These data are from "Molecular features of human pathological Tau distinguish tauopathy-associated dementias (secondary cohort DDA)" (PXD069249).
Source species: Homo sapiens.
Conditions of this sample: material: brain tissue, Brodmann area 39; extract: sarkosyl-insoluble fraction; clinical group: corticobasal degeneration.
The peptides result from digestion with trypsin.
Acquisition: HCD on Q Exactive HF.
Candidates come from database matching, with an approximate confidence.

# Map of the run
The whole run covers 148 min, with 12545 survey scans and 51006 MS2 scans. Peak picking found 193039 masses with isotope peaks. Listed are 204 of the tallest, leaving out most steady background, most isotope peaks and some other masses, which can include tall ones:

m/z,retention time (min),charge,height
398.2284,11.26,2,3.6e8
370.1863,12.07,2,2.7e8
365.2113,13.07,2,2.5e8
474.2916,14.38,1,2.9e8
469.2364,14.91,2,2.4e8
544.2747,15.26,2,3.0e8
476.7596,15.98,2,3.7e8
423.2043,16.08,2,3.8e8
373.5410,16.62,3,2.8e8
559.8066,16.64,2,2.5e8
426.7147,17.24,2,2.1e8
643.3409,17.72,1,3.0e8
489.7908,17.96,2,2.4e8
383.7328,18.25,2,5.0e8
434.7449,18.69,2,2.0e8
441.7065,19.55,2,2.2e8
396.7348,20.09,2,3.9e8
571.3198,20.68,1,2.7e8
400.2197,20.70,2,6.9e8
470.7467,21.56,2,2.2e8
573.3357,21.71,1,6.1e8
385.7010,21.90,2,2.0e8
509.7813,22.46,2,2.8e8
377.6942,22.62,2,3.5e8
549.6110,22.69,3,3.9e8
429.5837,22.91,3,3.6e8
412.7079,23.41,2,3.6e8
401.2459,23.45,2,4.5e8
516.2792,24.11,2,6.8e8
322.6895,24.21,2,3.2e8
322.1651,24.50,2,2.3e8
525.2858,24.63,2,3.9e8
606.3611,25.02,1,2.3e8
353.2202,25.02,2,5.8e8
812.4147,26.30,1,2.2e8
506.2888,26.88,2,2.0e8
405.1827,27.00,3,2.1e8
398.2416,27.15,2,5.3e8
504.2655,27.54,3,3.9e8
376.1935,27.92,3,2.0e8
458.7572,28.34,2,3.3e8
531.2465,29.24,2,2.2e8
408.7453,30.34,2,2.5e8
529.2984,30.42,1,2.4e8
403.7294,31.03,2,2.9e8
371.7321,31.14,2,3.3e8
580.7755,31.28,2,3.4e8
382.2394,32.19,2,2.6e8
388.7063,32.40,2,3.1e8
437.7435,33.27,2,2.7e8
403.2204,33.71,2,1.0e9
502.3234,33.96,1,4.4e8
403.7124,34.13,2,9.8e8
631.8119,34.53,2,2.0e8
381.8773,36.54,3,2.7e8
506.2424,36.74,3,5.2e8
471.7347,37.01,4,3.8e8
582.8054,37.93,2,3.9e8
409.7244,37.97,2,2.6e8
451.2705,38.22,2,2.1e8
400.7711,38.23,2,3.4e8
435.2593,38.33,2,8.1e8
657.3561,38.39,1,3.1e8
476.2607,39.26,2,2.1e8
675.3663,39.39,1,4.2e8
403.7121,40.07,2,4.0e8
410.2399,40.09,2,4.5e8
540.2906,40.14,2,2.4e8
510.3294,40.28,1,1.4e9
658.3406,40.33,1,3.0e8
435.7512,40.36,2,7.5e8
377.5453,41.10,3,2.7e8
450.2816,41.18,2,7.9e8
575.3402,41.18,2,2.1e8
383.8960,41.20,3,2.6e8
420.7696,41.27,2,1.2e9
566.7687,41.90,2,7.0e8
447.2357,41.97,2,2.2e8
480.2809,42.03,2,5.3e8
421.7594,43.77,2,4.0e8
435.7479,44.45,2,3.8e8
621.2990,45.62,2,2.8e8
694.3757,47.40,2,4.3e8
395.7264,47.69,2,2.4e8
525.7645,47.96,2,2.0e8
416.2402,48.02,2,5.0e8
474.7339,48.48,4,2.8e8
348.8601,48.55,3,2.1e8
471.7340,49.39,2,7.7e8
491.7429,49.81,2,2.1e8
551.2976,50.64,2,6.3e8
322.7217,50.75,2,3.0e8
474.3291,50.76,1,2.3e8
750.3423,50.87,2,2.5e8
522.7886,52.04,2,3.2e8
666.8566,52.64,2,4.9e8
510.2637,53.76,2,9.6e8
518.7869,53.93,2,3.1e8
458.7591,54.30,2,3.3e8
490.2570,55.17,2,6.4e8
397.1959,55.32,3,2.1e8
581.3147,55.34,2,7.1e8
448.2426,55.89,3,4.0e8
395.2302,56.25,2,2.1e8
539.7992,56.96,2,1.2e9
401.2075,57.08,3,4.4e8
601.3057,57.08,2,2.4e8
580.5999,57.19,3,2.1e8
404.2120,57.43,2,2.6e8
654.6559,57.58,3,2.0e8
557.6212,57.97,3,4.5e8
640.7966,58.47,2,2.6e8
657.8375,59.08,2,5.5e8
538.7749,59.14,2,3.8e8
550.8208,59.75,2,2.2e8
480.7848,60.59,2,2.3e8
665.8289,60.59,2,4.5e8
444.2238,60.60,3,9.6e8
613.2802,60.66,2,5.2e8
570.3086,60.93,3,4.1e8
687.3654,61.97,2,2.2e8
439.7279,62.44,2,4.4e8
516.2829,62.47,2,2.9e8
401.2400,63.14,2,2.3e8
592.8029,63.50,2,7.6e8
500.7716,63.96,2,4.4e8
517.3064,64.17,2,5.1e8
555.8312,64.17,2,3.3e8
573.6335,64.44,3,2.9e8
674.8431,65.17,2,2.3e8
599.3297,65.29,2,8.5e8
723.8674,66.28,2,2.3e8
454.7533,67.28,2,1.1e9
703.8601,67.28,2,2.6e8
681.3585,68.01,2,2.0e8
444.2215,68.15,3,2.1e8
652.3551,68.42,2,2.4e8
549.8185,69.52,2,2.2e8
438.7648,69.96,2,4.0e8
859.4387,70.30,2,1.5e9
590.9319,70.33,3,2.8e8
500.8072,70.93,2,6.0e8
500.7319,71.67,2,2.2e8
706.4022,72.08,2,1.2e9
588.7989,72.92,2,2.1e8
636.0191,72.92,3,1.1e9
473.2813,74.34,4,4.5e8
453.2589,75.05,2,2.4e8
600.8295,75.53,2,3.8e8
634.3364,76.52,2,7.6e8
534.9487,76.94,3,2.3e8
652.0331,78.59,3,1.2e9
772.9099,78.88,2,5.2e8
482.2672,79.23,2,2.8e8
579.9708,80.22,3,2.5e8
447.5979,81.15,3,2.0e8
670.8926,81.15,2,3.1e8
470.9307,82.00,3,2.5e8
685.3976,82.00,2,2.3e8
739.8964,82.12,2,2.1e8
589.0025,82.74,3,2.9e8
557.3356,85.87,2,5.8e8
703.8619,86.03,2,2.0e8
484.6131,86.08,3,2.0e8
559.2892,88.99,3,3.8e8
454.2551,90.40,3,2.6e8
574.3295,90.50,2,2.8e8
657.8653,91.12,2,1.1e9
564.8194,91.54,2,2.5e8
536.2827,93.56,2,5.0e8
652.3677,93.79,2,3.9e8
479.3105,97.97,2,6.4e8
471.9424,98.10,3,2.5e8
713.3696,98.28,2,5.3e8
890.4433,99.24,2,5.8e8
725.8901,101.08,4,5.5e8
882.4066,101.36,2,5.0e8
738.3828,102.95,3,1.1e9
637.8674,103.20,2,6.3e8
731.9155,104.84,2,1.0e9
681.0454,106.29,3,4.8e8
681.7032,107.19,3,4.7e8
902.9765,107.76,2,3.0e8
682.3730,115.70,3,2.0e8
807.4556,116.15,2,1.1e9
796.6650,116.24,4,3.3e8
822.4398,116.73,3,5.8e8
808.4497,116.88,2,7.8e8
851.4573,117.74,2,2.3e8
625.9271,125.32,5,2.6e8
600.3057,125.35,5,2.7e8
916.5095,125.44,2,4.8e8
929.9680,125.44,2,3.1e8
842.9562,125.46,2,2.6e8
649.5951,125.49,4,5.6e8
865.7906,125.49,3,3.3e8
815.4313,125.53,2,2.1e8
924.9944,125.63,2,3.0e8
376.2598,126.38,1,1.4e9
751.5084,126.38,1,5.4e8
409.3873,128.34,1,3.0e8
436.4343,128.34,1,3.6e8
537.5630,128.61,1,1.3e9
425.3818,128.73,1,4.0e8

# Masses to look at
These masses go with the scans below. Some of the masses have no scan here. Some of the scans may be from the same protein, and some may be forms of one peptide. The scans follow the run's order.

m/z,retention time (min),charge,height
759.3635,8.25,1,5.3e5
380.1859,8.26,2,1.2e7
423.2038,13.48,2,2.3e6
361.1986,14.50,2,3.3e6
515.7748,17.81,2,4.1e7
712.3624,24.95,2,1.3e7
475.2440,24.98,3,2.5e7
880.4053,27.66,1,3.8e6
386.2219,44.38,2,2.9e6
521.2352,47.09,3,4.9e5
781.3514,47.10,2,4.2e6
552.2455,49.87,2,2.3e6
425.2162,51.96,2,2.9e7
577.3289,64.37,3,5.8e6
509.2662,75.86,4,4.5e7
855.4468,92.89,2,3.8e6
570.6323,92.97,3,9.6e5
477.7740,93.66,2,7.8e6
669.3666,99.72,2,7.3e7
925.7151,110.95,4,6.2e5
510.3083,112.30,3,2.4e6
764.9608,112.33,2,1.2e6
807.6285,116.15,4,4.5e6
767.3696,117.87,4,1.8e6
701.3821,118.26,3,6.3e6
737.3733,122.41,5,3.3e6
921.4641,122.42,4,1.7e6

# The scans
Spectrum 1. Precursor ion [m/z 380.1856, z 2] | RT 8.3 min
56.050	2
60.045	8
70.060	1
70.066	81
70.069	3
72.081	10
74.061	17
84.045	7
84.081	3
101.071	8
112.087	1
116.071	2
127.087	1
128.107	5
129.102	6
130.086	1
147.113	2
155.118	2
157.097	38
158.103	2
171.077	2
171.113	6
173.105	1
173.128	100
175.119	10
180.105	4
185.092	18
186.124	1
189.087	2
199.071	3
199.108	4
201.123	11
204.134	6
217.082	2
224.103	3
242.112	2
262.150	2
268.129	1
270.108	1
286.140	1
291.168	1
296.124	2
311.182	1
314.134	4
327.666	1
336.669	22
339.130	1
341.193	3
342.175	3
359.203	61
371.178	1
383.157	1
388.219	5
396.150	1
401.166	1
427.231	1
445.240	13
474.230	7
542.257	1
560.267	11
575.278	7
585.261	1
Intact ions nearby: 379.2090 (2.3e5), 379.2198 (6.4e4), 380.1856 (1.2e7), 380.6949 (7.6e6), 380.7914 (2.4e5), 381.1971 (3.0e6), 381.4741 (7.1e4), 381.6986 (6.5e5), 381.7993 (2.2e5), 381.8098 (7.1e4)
Rank 1: SPTDPSR
Estimated confidence: 99%
Peak labels:
- 60.045: a1
- 70.066: P immonium
- 74.061: T immonium
- 112.087: R-NH3 immonium
- 157.097: a2
- 158.103: a2 isotope
- 171.113: internal PT-CO
- 175.119: y1
- 185.092: b2
- 189.087: internal TD-CO
- 199.071: internal TD-H2O
- 199.108: internal PT
- 217.082: internal TD
- 262.150: y2
- 268.129: b3-H2O
- 286.140: b3
- 296.124: internal PTD-H2O
- 314.134: internal PTD
- 327.666: y6-H2O 2+
- 336.669: y6 2+
- 341.193: y3-H2O
- 342.175: y3-NH3
- 359.203: y3
- 371.178: precursor-H2O 2+
- 383.157: b4-H2O
- 401.166: b4
- 474.230: y4
- 575.278: y5
Apparently also in the isolation window: TVDGPSGK [z=2] - y1 147.113, b2 201.123, y2 204.134, y3 291.168, y4 388.219, y5 445.240, y6 560.267

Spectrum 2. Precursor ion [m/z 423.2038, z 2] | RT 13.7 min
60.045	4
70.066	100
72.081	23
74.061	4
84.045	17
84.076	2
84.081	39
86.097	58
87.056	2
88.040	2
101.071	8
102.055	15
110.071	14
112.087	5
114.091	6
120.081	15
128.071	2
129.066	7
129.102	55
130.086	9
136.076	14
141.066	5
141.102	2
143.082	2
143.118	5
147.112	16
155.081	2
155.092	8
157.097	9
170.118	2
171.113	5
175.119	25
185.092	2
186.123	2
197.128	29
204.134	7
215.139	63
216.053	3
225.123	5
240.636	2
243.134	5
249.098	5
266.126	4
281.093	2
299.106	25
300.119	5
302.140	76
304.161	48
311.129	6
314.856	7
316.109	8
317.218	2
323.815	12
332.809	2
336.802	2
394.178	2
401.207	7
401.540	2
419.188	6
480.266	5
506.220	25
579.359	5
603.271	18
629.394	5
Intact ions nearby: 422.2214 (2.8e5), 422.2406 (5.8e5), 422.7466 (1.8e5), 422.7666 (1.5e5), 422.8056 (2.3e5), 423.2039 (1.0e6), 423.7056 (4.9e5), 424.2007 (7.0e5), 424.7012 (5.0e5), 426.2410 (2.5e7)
Rank 1: ELPSDER
Estimated confidence: 95%
Peak labels:
- 60.045: S immonium
- 70.066: P immonium
- 84.045: E-H2O immonium
- 86.097: L/I immonium
- 88.040: D immonium
- 102.055: a1
- 112.087: R-NH3 immonium
- 157.097: internal PS-CO
- 175.119: y1
- 185.092: internal PS
- 215.139: a2
- 225.123: b2-H2O
- 243.134: b2
- 300.119: internal PSD
- 302.140: y5 2+
- 304.161: y2
- 419.188: y3
- 506.220: y4
- 603.271: y5

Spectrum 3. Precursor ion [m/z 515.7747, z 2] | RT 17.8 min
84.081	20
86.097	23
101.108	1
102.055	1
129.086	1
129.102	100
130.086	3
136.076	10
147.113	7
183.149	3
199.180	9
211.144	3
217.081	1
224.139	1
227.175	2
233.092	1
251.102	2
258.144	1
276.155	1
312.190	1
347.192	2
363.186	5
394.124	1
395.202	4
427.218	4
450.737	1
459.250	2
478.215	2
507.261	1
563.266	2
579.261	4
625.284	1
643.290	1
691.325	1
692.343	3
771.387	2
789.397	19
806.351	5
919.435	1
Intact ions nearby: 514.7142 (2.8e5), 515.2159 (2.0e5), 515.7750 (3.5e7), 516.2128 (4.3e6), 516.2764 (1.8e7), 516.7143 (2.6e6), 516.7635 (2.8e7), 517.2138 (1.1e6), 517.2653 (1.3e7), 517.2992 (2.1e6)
Rank 1: (ac)-AKPLTDSEK
Estimated confidence: 99%
Peak labels:
- 84.081: K-NH3 immonium
- 86.097: L/I immonium
- 101.108: K immonium
- 102.055: E immonium
- 129.102: y1-H2O
- 130.086: y1-NH3
- 147.113: y1
- 224.139: b2-H2O
- 258.144: y2-H2O
- 276.155: y2
- 312.190: internal PLT
- 363.186: y3
- 395.202: y7 2+
- 427.218: internal PLTD
- 450.737: y8-NH3 2+
- 459.250: y8 2+
- 478.215: y4
- 507.261: precursor-NH3 2+
- 579.261: y5
- 643.290: internal PLTDSE
- 692.343: y6
- 771.387: y7-H2O
- 789.397: y7

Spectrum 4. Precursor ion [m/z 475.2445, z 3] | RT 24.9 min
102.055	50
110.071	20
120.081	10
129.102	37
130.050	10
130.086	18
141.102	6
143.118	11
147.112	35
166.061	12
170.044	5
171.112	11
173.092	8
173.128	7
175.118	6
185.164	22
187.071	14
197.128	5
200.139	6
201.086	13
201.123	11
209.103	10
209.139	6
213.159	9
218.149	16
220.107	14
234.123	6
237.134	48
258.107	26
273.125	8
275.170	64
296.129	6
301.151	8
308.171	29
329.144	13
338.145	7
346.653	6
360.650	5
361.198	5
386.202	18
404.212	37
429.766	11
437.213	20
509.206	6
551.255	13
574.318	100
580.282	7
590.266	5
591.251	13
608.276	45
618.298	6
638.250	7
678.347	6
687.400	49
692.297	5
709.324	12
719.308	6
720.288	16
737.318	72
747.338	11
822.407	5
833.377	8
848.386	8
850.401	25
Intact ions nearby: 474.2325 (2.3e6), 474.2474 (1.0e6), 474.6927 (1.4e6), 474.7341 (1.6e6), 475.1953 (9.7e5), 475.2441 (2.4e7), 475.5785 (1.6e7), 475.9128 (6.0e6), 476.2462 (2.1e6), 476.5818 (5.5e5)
Rank 1: VHAENGELVAEGAK
Estimated confidence: 99%
Peak labels:
- 102.055: E immonium
- 110.071: H immonium
- 129.102: y1-H2O
- 130.086: y1-NH3
- 143.118: internal VA-CO
- 147.112: y1
- 171.112: internal VA
- 173.092: internal AE-CO
- 185.164: internal LV-CO
- 187.071: internal GE
- 200.139: y2-H2O
- 201.086: internal AE
- 201.123: y2-NH3
- 209.103: internal HA
- 209.139: a2
- 213.159: internal LV
- 218.149: y2
- 237.134: b2
- 258.107: internal AEG
- 275.170: y3
- 296.129: b6-NH3 2+
- 308.171: b3
- 329.144: internal AEGA
- 338.145: internal HAE
- 360.650: b7-NH3 2+
- 386.202: y4-H2O
- 404.212: y4
- 437.213: b4
- 551.255: b5
- 574.318: y6
- 580.282: a6
- 590.266: b6-H2O
- 591.251: b6-NH3
- 608.276: b6
- 687.400: y7
- 709.324: a7
- 719.308: b7-H2O
- 720.288: b7-NH3
- 737.318: b7
- 822.407: a8
- 833.377: b8-NH3
- 850.401: b8

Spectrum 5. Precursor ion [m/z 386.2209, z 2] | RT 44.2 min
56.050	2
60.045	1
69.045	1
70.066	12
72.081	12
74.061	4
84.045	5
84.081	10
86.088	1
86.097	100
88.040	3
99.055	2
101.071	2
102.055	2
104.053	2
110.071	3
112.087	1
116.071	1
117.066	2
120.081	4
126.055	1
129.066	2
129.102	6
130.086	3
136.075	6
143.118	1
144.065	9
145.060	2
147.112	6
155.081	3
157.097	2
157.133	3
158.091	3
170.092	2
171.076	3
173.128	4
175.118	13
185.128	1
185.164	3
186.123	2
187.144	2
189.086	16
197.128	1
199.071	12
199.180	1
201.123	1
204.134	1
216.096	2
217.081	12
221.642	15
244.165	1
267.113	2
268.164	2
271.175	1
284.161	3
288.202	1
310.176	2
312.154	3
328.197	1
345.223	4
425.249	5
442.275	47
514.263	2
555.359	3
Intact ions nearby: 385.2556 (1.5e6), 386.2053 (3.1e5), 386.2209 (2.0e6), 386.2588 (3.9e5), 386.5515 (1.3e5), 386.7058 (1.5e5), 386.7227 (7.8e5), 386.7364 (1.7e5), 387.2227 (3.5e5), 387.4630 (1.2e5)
Rank 1: DTLPGLR
Estimated confidence: 90%
Peak labels:
- 70.066: P immonium
- 74.061: T immonium
- 86.097: L/I immonium
- 88.040: a1
- 112.087: R-NH3 immonium
- 155.081: internal PG
- 158.091: y1-NH3
- 175.118: y1
- 189.086: a2
- 199.071: b2-H2O
- 217.081: b2
- 221.642: y4 2+
- 268.164: internal LPG
- 271.175: y2-NH3
- 288.202: y2
- 312.154: b3-H2O
- 328.197: y3-NH3
- 345.223: y3
- 425.249: y4-NH3
- 442.275: y4
- 555.359: y5

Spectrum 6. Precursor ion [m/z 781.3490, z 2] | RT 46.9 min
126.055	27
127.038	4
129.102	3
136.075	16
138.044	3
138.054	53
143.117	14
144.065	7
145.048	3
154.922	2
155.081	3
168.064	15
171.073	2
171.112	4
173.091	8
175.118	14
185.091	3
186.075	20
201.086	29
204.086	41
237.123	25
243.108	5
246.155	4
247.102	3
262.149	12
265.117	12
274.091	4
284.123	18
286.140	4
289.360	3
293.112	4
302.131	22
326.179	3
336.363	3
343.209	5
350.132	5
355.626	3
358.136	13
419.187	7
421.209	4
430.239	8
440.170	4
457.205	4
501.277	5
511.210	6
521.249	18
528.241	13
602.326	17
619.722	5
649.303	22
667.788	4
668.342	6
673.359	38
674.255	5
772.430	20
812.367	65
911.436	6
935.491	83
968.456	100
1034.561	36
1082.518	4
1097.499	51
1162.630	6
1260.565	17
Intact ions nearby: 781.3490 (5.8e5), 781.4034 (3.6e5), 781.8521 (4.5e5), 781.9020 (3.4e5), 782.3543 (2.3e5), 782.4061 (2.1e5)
Rank 1: AETYEGVYQC(pam)TAR
Estimated confidence: 99%
Peak labels:
- 136.075: Y immonium
- 173.091: a2
- 175.118: y1
- 201.086: b2
- 237.123: internal TY-CO
- 246.155: y2
- 265.117: internal TY
- 284.123: b3-H2O
- 293.112: internal YE
- 302.131: b3
- 350.132: internal YEG
- 521.249: y4
- 649.303: y5
- 812.367: y6
- 911.436: y7
- 968.456: y8
- 1097.499: y9
- 1260.565: y10
Apparently also in the isolation window: AVDNQVYVATASPAR [z=2] - b2 171.112, b3 286.140, y3 343.209, y4 430.239, y5 501.277, b5 528.241, y6 602.326, y7 673.359, y8 772.430, y9 935.491, y10 1034.561

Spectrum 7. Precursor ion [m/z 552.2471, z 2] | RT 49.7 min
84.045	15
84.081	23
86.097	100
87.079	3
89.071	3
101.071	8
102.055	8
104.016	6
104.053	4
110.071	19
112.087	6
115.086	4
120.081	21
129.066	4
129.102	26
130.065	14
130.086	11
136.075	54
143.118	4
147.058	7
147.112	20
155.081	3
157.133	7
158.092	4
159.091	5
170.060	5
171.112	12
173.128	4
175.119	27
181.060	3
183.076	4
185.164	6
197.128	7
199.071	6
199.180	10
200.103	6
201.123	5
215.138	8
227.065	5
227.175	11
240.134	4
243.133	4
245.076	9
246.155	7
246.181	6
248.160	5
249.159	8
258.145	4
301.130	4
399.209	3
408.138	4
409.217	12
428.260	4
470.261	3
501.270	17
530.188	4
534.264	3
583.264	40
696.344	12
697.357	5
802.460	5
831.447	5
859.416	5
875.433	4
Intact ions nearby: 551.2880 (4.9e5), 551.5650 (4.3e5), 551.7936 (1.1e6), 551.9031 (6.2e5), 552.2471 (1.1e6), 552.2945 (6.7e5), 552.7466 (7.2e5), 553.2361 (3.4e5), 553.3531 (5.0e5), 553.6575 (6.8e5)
Rank 1: EDYIC(pam)YAR
Estimated confidence: 99%
Peak labels:
- 84.045: E-H2O immonium
- 86.097: L/I immonium
- 102.055: a1
- 112.087: R-NH3 immonium
- 136.075: Y immonium
- 158.092: y1-NH3
- 175.119: y1
- 227.065: b2-H2O
- 245.076: b2
- 246.155: y2
- 408.138: b3
- 409.217: y3
- 583.264: y4
- 696.344: y5
- 859.416: y6

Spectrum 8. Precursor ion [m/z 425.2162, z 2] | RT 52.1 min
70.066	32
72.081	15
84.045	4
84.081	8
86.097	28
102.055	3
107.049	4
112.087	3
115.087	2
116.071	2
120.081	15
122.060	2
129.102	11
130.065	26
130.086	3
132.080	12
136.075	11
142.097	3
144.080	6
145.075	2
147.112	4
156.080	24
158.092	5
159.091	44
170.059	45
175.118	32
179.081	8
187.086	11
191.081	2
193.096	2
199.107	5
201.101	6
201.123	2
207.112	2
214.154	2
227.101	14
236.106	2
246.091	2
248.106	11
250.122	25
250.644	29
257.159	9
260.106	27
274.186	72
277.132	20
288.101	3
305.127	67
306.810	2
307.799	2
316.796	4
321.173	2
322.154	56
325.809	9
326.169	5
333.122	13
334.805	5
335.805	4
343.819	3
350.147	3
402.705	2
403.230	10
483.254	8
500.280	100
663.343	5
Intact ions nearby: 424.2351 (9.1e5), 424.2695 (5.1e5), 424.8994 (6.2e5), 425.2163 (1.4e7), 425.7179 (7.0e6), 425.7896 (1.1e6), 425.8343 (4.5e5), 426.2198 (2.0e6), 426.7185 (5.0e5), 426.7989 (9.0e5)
Rank 1: not identified

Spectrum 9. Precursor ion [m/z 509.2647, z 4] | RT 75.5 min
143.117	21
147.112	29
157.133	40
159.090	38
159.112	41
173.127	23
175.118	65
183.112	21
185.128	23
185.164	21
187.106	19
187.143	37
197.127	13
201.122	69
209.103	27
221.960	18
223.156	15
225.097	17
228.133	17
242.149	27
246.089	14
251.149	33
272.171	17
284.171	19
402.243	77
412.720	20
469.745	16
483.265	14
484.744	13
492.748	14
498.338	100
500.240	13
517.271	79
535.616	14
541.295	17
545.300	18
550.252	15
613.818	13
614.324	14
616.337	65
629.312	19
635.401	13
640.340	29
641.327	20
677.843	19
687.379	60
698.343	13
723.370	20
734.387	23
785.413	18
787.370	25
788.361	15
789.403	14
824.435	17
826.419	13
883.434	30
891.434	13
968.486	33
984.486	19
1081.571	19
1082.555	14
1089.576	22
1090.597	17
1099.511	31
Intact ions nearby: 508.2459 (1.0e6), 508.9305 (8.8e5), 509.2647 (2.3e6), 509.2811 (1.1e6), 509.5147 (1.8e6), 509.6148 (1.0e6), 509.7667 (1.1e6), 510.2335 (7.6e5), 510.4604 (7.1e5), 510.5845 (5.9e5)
Rank 1: INMAHLC(pam)VIGSHAVN(deam)GVAR
Estimated confidence: 99%
Peak labels:
- 175.118: y1
- 228.133: b2
- 402.243: y4
- 412.720: y8 2+
- 484.744: y10 2+
- 500.240: y5-NH3
- 517.271: y5
- 535.616: y15 3+
- 616.337: y6
- 677.843: y13 2+
- 687.379: y7
- 734.387: y14 2+
- 824.435: y8
- 968.486: y10
- 1081.571: y11

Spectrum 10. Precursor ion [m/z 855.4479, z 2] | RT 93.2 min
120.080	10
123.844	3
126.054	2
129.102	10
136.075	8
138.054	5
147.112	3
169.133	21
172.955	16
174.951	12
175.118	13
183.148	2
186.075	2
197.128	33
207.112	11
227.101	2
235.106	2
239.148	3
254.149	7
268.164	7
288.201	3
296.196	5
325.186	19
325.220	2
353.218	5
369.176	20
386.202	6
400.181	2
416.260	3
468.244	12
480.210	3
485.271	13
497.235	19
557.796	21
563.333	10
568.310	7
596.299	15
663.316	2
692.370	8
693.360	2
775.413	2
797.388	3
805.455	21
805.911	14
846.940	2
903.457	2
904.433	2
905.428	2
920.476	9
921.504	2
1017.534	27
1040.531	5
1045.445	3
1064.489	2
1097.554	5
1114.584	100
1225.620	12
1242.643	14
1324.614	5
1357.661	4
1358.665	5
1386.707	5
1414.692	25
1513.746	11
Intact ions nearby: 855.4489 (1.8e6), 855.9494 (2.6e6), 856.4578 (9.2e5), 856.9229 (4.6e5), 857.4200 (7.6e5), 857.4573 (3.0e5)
Rank 1: VPVGDQPPDIEFQIR
Estimated confidence: 99%
Peak labels:
- 120.080: F immonium
- 169.133: a2
- 175.118: y1
- 197.128: b2
- 254.149: internal PVG
- 288.201: y2
- 296.196: b3
- 325.220: a4
- 353.218: b4
- 369.176: internal PVGD
- 400.181: internal VGDQ
- 416.260: y3
- 468.244: b5
- 497.235: internal PVGDQ
- 557.796: y9 2+
- 563.333: y4
- 568.310: a6
- 596.299: b6
- 692.370: y5
- 693.360: b7
- 797.388: y14-NH3 2+
- 805.455: y6
- 805.911: y14 2+
- 903.457: y7-NH3
- 905.428: b9
- 920.476: y7
- 1017.534: y8
- 1097.554: y9-NH3
- 1114.584: y9
- 1225.620: y10-NH3
- 1242.643: y10
- 1357.661: y11
- 1358.665: y11 isotope
- 1414.692: y12
- 1513.746: y13

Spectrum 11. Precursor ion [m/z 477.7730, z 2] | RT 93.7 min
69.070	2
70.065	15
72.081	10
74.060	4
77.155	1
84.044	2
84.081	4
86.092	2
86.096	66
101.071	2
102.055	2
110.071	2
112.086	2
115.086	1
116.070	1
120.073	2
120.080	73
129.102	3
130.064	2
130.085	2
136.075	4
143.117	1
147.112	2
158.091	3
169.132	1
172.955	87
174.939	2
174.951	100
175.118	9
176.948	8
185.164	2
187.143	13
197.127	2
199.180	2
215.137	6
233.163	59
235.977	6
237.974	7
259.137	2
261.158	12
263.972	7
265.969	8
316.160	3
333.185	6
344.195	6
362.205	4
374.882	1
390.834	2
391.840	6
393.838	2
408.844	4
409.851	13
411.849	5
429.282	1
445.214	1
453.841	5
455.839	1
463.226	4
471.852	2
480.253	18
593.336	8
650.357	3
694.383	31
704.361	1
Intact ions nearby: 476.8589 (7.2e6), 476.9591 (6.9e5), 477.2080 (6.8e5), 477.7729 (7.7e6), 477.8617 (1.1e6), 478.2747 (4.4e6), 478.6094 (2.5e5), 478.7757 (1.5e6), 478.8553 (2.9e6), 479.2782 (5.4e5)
Rank 1: FITIFGTR
Estimated confidence: 99%
Peak labels:
- 74.060: T immonium
- 86.096: L/I immonium
- 112.086: R-NH3 immonium
- 120.080: F immonium
- 158.091: y1-NH3
- 175.118: y1
- 187.143: internal IT-CO
- 197.127: internal IT-H2O
- 215.137: internal IT
- 233.163: a2
- 259.137: y2-NH3
- 261.158: b2
- 316.160: y3-NH3
- 333.185: y3
- 344.195: b3-H2O
- 362.205: b3
- 463.226: y4-NH3
- 480.253: y4
- 593.336: y5
- 694.383: y6

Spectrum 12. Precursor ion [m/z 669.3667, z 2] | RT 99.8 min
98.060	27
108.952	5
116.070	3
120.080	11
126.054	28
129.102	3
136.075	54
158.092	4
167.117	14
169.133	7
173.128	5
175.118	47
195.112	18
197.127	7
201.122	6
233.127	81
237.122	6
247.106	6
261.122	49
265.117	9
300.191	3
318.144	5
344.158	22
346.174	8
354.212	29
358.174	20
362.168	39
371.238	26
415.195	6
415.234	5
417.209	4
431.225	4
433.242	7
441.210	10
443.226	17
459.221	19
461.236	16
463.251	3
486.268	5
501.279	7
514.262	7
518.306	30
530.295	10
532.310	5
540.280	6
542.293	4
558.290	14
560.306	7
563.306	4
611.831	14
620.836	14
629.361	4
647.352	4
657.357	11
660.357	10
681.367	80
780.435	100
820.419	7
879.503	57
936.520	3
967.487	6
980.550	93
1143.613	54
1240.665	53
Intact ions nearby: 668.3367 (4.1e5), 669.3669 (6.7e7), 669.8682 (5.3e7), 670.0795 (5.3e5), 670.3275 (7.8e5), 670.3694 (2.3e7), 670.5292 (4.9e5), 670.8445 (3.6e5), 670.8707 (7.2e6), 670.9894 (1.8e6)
Rank 1: PPYTVVYFPVR
Estimated confidence: 99%
Peak labels:
- 120.080: F immonium
- 136.075: Y immonium
- 158.092: y1-NH3
- 167.117: a2
- 169.133: internal PV-CO
- 173.128: internal TV-CO
- 175.118: y1
- 195.112: b2
- 197.127: internal PV
- 201.122: internal TV
- 233.127: internal PY-CO
- 237.122: internal YT-CO
- 247.106: internal YT-H2O
- 261.122: internal PY
- 265.117: internal YT
- 300.191: internal TVV
- 344.158: internal PYT-H2O
- 354.212: y3-NH3
- 358.174: b3
- 362.168: internal PYT
- 371.238: y3
- 431.225: a4
- 441.210: b4-H2O
- 459.221: b4
- 461.236: internal PYTV
- 463.251: internal YTVV
- 501.279: y4-NH3
- 518.306: y4
- 530.295: a5
- 540.280: b5-H2O
- 558.290: b5
- 560.306: internal PYTVV
- 563.306: y9-H2O 2+
- 611.831: y10-H2O 2+
- 620.836: y10 2+
- 629.361: a6
- 657.357: b6
- 660.357: precursor-H2O 2+
- 681.367: y5
- 780.435: y6
- 820.419: b7
- 879.503: y7
- 967.487: b8
- 980.550: y8
- 1143.613: y9
- 1240.665: y10

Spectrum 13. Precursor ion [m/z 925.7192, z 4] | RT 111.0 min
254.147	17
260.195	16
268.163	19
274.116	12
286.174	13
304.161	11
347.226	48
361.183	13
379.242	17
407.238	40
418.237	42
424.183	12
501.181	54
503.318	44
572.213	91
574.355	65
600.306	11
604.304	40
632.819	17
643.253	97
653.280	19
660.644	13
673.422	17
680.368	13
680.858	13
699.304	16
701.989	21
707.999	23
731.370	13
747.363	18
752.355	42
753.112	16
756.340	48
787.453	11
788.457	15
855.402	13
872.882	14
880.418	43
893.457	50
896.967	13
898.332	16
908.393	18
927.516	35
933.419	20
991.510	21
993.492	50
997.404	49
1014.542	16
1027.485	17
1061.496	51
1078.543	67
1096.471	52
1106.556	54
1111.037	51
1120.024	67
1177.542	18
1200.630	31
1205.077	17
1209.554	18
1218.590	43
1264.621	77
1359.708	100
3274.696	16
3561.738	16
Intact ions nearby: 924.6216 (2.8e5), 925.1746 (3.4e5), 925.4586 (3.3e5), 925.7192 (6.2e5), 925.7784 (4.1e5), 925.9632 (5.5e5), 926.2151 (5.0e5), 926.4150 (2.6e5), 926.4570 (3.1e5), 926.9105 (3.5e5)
Rank 1: LGVHPLSC(pam)HGWVLGEHGDSSVPVWSGM(ox)NVAGVSLK as its M+1 isotope
Estimated confidence: 90%
Peak labels:
- 260.195: y2
- 347.226: y3
- 379.242: a4
- 407.238: b4
- 503.318: y5
- 574.355: y6
- 632.819: y12 2+
- 673.422: y7
- 787.453: y8
- 788.457: y8 isotope
- 927.516: y10-CH4SO
- 991.510: y10
- 1061.496: b20-H2O 2+
- 1078.543: y11
- 1111.037: b21-H2O 2+
- 1120.024: b21 2+
- 1200.630: y12-CH4SO
- 1264.621: y12

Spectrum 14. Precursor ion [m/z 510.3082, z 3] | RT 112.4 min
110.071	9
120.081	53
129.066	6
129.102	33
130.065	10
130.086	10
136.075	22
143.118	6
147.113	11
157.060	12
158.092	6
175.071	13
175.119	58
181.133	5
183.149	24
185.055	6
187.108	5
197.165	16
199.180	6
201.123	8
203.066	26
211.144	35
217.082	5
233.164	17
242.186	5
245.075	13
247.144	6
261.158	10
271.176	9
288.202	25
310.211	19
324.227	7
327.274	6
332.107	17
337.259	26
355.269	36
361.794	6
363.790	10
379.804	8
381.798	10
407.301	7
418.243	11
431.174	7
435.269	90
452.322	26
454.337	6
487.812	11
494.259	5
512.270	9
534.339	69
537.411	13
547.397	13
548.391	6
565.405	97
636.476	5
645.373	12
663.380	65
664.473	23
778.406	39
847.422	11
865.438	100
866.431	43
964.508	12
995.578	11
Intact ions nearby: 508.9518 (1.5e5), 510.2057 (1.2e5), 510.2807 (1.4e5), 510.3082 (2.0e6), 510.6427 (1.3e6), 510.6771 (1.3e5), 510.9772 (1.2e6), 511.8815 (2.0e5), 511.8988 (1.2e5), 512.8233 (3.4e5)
Rank 1: KLLPLVSDEVFIR
Estimated confidence: 99%
Peak labels:
- 120.081: F immonium
- 158.092: y1-NH3
- 175.071: internal SD-CO
- 175.119: y1
- 183.149: internal LP-CO
- 185.055: internal SD-H2O
- 187.108: internal VS
- 203.066: internal SD
- 211.144: internal LP
- 217.082: internal DE-CO
- 233.164: internal FI-CO
- 242.186: b2
- 245.075: internal DE
- 247.144: internal VF
- 261.158: internal FI
- 271.176: y2-NH3
- 288.202: y2
- 310.211: internal PLV
- 324.227: b6-NH3 2+
- 327.274: a3
- 332.107: internal SDE
- 337.259: b3-H2O
- 355.269: b3
- 418.243: y3-NH3
- 431.174: internal VSDE
- 435.269: y3
- 452.322: b4
- 512.270: internal PLVSD
- 534.339: y4
- 537.411: a5
- 547.397: b5-H2O
- 565.405: b5
- 636.476: a6
- 645.373: y5-H2O
- 663.380: y5
- 664.473: b6
- 778.406: y6
- 847.422: y7-H2O
- 865.438: y7
- 964.508: y8
- 995.578: b9

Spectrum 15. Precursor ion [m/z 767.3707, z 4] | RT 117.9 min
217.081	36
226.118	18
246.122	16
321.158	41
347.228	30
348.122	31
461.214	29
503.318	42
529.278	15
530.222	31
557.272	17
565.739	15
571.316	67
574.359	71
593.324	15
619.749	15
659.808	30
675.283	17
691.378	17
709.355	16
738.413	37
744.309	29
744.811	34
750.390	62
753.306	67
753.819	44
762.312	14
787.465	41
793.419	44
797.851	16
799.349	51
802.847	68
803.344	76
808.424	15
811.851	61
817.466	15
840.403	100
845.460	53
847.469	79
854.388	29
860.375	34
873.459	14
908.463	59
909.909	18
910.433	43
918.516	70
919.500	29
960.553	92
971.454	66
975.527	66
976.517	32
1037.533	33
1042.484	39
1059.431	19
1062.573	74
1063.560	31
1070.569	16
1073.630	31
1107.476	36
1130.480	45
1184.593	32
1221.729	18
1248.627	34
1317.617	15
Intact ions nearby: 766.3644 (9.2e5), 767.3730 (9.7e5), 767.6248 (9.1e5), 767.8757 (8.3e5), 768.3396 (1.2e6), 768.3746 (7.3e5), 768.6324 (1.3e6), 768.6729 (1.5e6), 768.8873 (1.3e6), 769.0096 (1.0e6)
Rank 1: SC(pam)HGWVLGEHGDSSVPVWSGMNVAGVSLK
Estimated confidence: 90%
Peak labels:
- 347.228: y3
- 503.318: y5
- 574.359: y6
- 675.283: b12 2+
- 753.306: b14-H2O 2+
- 762.312: b14 2+
- 787.465: y8
- 802.847: b15-H2O 2+
- 803.344: b15-H2O 2+ isotope
- 811.851: b15 2+
- 854.388: b7
- 860.375: b16 2+
- 908.463: y18-NH3 2+
- 909.909: b17 2+
- 918.516: y9
- 975.527: y10
- 1062.573: y11
- 1248.627: y12

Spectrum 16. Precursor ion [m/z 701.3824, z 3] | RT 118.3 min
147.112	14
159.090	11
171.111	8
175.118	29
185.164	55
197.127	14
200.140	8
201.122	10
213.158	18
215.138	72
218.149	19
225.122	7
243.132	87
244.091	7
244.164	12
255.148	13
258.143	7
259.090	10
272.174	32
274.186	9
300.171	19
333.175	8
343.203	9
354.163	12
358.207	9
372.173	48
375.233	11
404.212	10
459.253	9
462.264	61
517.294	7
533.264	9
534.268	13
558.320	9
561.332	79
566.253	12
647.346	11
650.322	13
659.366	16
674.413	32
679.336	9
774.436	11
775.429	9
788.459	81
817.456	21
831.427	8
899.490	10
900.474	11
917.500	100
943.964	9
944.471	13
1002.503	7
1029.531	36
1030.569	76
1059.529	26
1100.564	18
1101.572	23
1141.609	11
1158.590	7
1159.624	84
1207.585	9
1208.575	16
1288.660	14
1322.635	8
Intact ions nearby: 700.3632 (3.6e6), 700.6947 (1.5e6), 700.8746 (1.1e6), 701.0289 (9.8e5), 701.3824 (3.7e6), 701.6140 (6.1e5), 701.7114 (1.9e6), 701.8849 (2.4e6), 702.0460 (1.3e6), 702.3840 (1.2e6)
Rank 1: FTANVGIQIVGDDLTVTNPK
Estimated confidence: 90%
Peak labels:
- 147.112: y1
- 244.164: y2
- 358.207: y3
- 459.253: y4
- 533.264: b5
- 558.320: y5
- 659.366: y6
- 831.427: b8
- 1002.503: y9
- 1059.529: y10
- 1158.590: y11

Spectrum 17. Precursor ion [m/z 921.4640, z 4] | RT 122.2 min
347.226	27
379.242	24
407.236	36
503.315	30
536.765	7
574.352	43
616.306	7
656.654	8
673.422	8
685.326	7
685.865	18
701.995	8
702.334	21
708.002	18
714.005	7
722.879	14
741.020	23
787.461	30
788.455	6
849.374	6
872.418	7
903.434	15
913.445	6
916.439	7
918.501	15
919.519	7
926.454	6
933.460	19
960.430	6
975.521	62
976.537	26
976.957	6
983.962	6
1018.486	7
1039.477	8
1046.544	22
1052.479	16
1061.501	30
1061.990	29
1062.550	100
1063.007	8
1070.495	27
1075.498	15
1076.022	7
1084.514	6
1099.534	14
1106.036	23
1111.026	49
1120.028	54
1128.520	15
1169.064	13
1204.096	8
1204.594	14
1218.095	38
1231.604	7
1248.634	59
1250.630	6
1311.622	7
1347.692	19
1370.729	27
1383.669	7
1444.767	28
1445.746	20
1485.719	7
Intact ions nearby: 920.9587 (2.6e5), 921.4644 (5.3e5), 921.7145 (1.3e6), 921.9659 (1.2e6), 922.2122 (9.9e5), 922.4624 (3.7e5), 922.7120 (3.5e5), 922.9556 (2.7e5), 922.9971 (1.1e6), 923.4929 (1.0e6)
Relative to scan 15, the neutral mass is about 616.37 Da heavier. Recurring here: scan 15's y3, y5, y6, y8, y9, y10, y11 and y12. Moved by the same mass, divided by the ion's charge: that scan's b14 2+ to 1070.495 (b20 2+ here), b15 2+ to 1120.028 (b21 2+ here), b17 2+ to 1218.095 (b23 2+ here).
Rank 1: LGVHPLSC(pam)HGWVLGEHGDSSVPVWSGMNVAGVSLK
Estimated confidence: 90%
Peak labels:
- 347.226: y3
- 379.242: a4
- 407.236: b4
- 503.315: y5
- 536.765: b10 2+
- 574.352: y6
- 616.306: y12-NH3 2+
- 673.422: y7
- 714.005: b20 3+
- 722.879: y14 2+
- 787.461: y8
- 903.434: b25 3+
- 918.501: y9
- 975.521: y10
- 1061.501: b20-H2O 2+
- 1062.550: y11
- 1070.495: b20 2+
- 1111.026: b21-H2O 2+
- 1120.028: b21 2+
- 1204.096: y24-H2O 2+
- 1204.594: y24-NH3 2+
- 1218.095: b23 2+
- 1231.604: y12-NH3
- 1248.634: y12
- 1347.692: y13
- 1444.767: y14

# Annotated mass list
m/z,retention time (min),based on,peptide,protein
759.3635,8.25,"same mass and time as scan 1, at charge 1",SPTDPSR,ENO2
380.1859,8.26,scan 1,SPTDPSR,ENO2
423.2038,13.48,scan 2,ELPSDER,NRCAM
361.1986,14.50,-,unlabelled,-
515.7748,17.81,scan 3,(ac)-AKPLTDSEK,PYGB
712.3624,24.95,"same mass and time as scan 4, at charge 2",VHAENGELVAEGAK,DPYSL5
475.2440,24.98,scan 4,VHAENGELVAEGAK,DPYSL5
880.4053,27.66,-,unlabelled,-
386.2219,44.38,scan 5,DTLPGLR,DNM1
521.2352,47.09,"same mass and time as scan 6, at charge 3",AETYEGVYQC(pam)TAR,NRCAM
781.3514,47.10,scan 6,AETYEGVYQC(pam)TAR,NRCAM
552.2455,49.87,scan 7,EDYIC(pam)YAR,NRCAM
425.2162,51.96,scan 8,unlabelled,-
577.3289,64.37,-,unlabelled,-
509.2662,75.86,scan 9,INMAHLC(pam)VIGSHAVN(deam)GVAR,PYGB
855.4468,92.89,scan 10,VPVGDQPPDIEFQIR,DNM1
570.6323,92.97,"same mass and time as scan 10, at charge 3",VPVGDQPPDIEFQIR,DNM1
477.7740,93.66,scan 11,FITIFGTR,ANXA5
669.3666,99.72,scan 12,PPYTVVYFPVR,GSTP1
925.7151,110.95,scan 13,LGVHPLSC(pam)HGWVLGEHGDSSVPVWSGM(ox)NVAGVSLK as its M+1 isotope,LDHA
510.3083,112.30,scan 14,KLLPLVSDEVFIR,PYGB
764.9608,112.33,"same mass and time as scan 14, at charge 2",KLLPLVSDEVFIR,PYGB
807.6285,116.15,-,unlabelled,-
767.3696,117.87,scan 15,SC(pam)HGWVLGEHGDSSVPVWSGMNVAGVSLK,LDHA
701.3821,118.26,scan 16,FTANVGIQIVGDDLTVTNPK,ENO2
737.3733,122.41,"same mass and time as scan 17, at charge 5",LGVHPLSC(pam)HGWVLGEHGDSSVPVWSGMNVAGVSLK,LDHA
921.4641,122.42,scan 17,LGVHPLSC(pam)HGWVLGEHGDSSVPVWSGMNVAGVSLK,LDHA

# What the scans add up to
- Scans 1 and 16: 2 peptides of Gamma-enolase (ENO2, P09104). These scans cover residues 263-269 and 307-326 of its 434 residues.
- Scans 2, 6 and 7: 3 peptides of Neuronal cell adhesion molecule (NRCAM, Q92823). These scans cover residues 114-126, 214-221 and 587-593 of its 1304 residues.
- Scans 3, 9 and 14: 3 peptides of Glycogen phosphorylase, brain form (PYGB, P11216). These scans cover residues 2-10, 440-458 and 521-533 of its 843 residues.
- Scans 5 and 10: 2 peptides of Dynamin-1 (DNM1, Q05193). These scans cover residues 143-157 and 291-297 of its 864 residues.
- Scans 13, 15 and 17: 2 peptides of L-lactate dehydrogenase A chain (LDHA, P00338). These scans cover residues 178-212 of its 332 residues.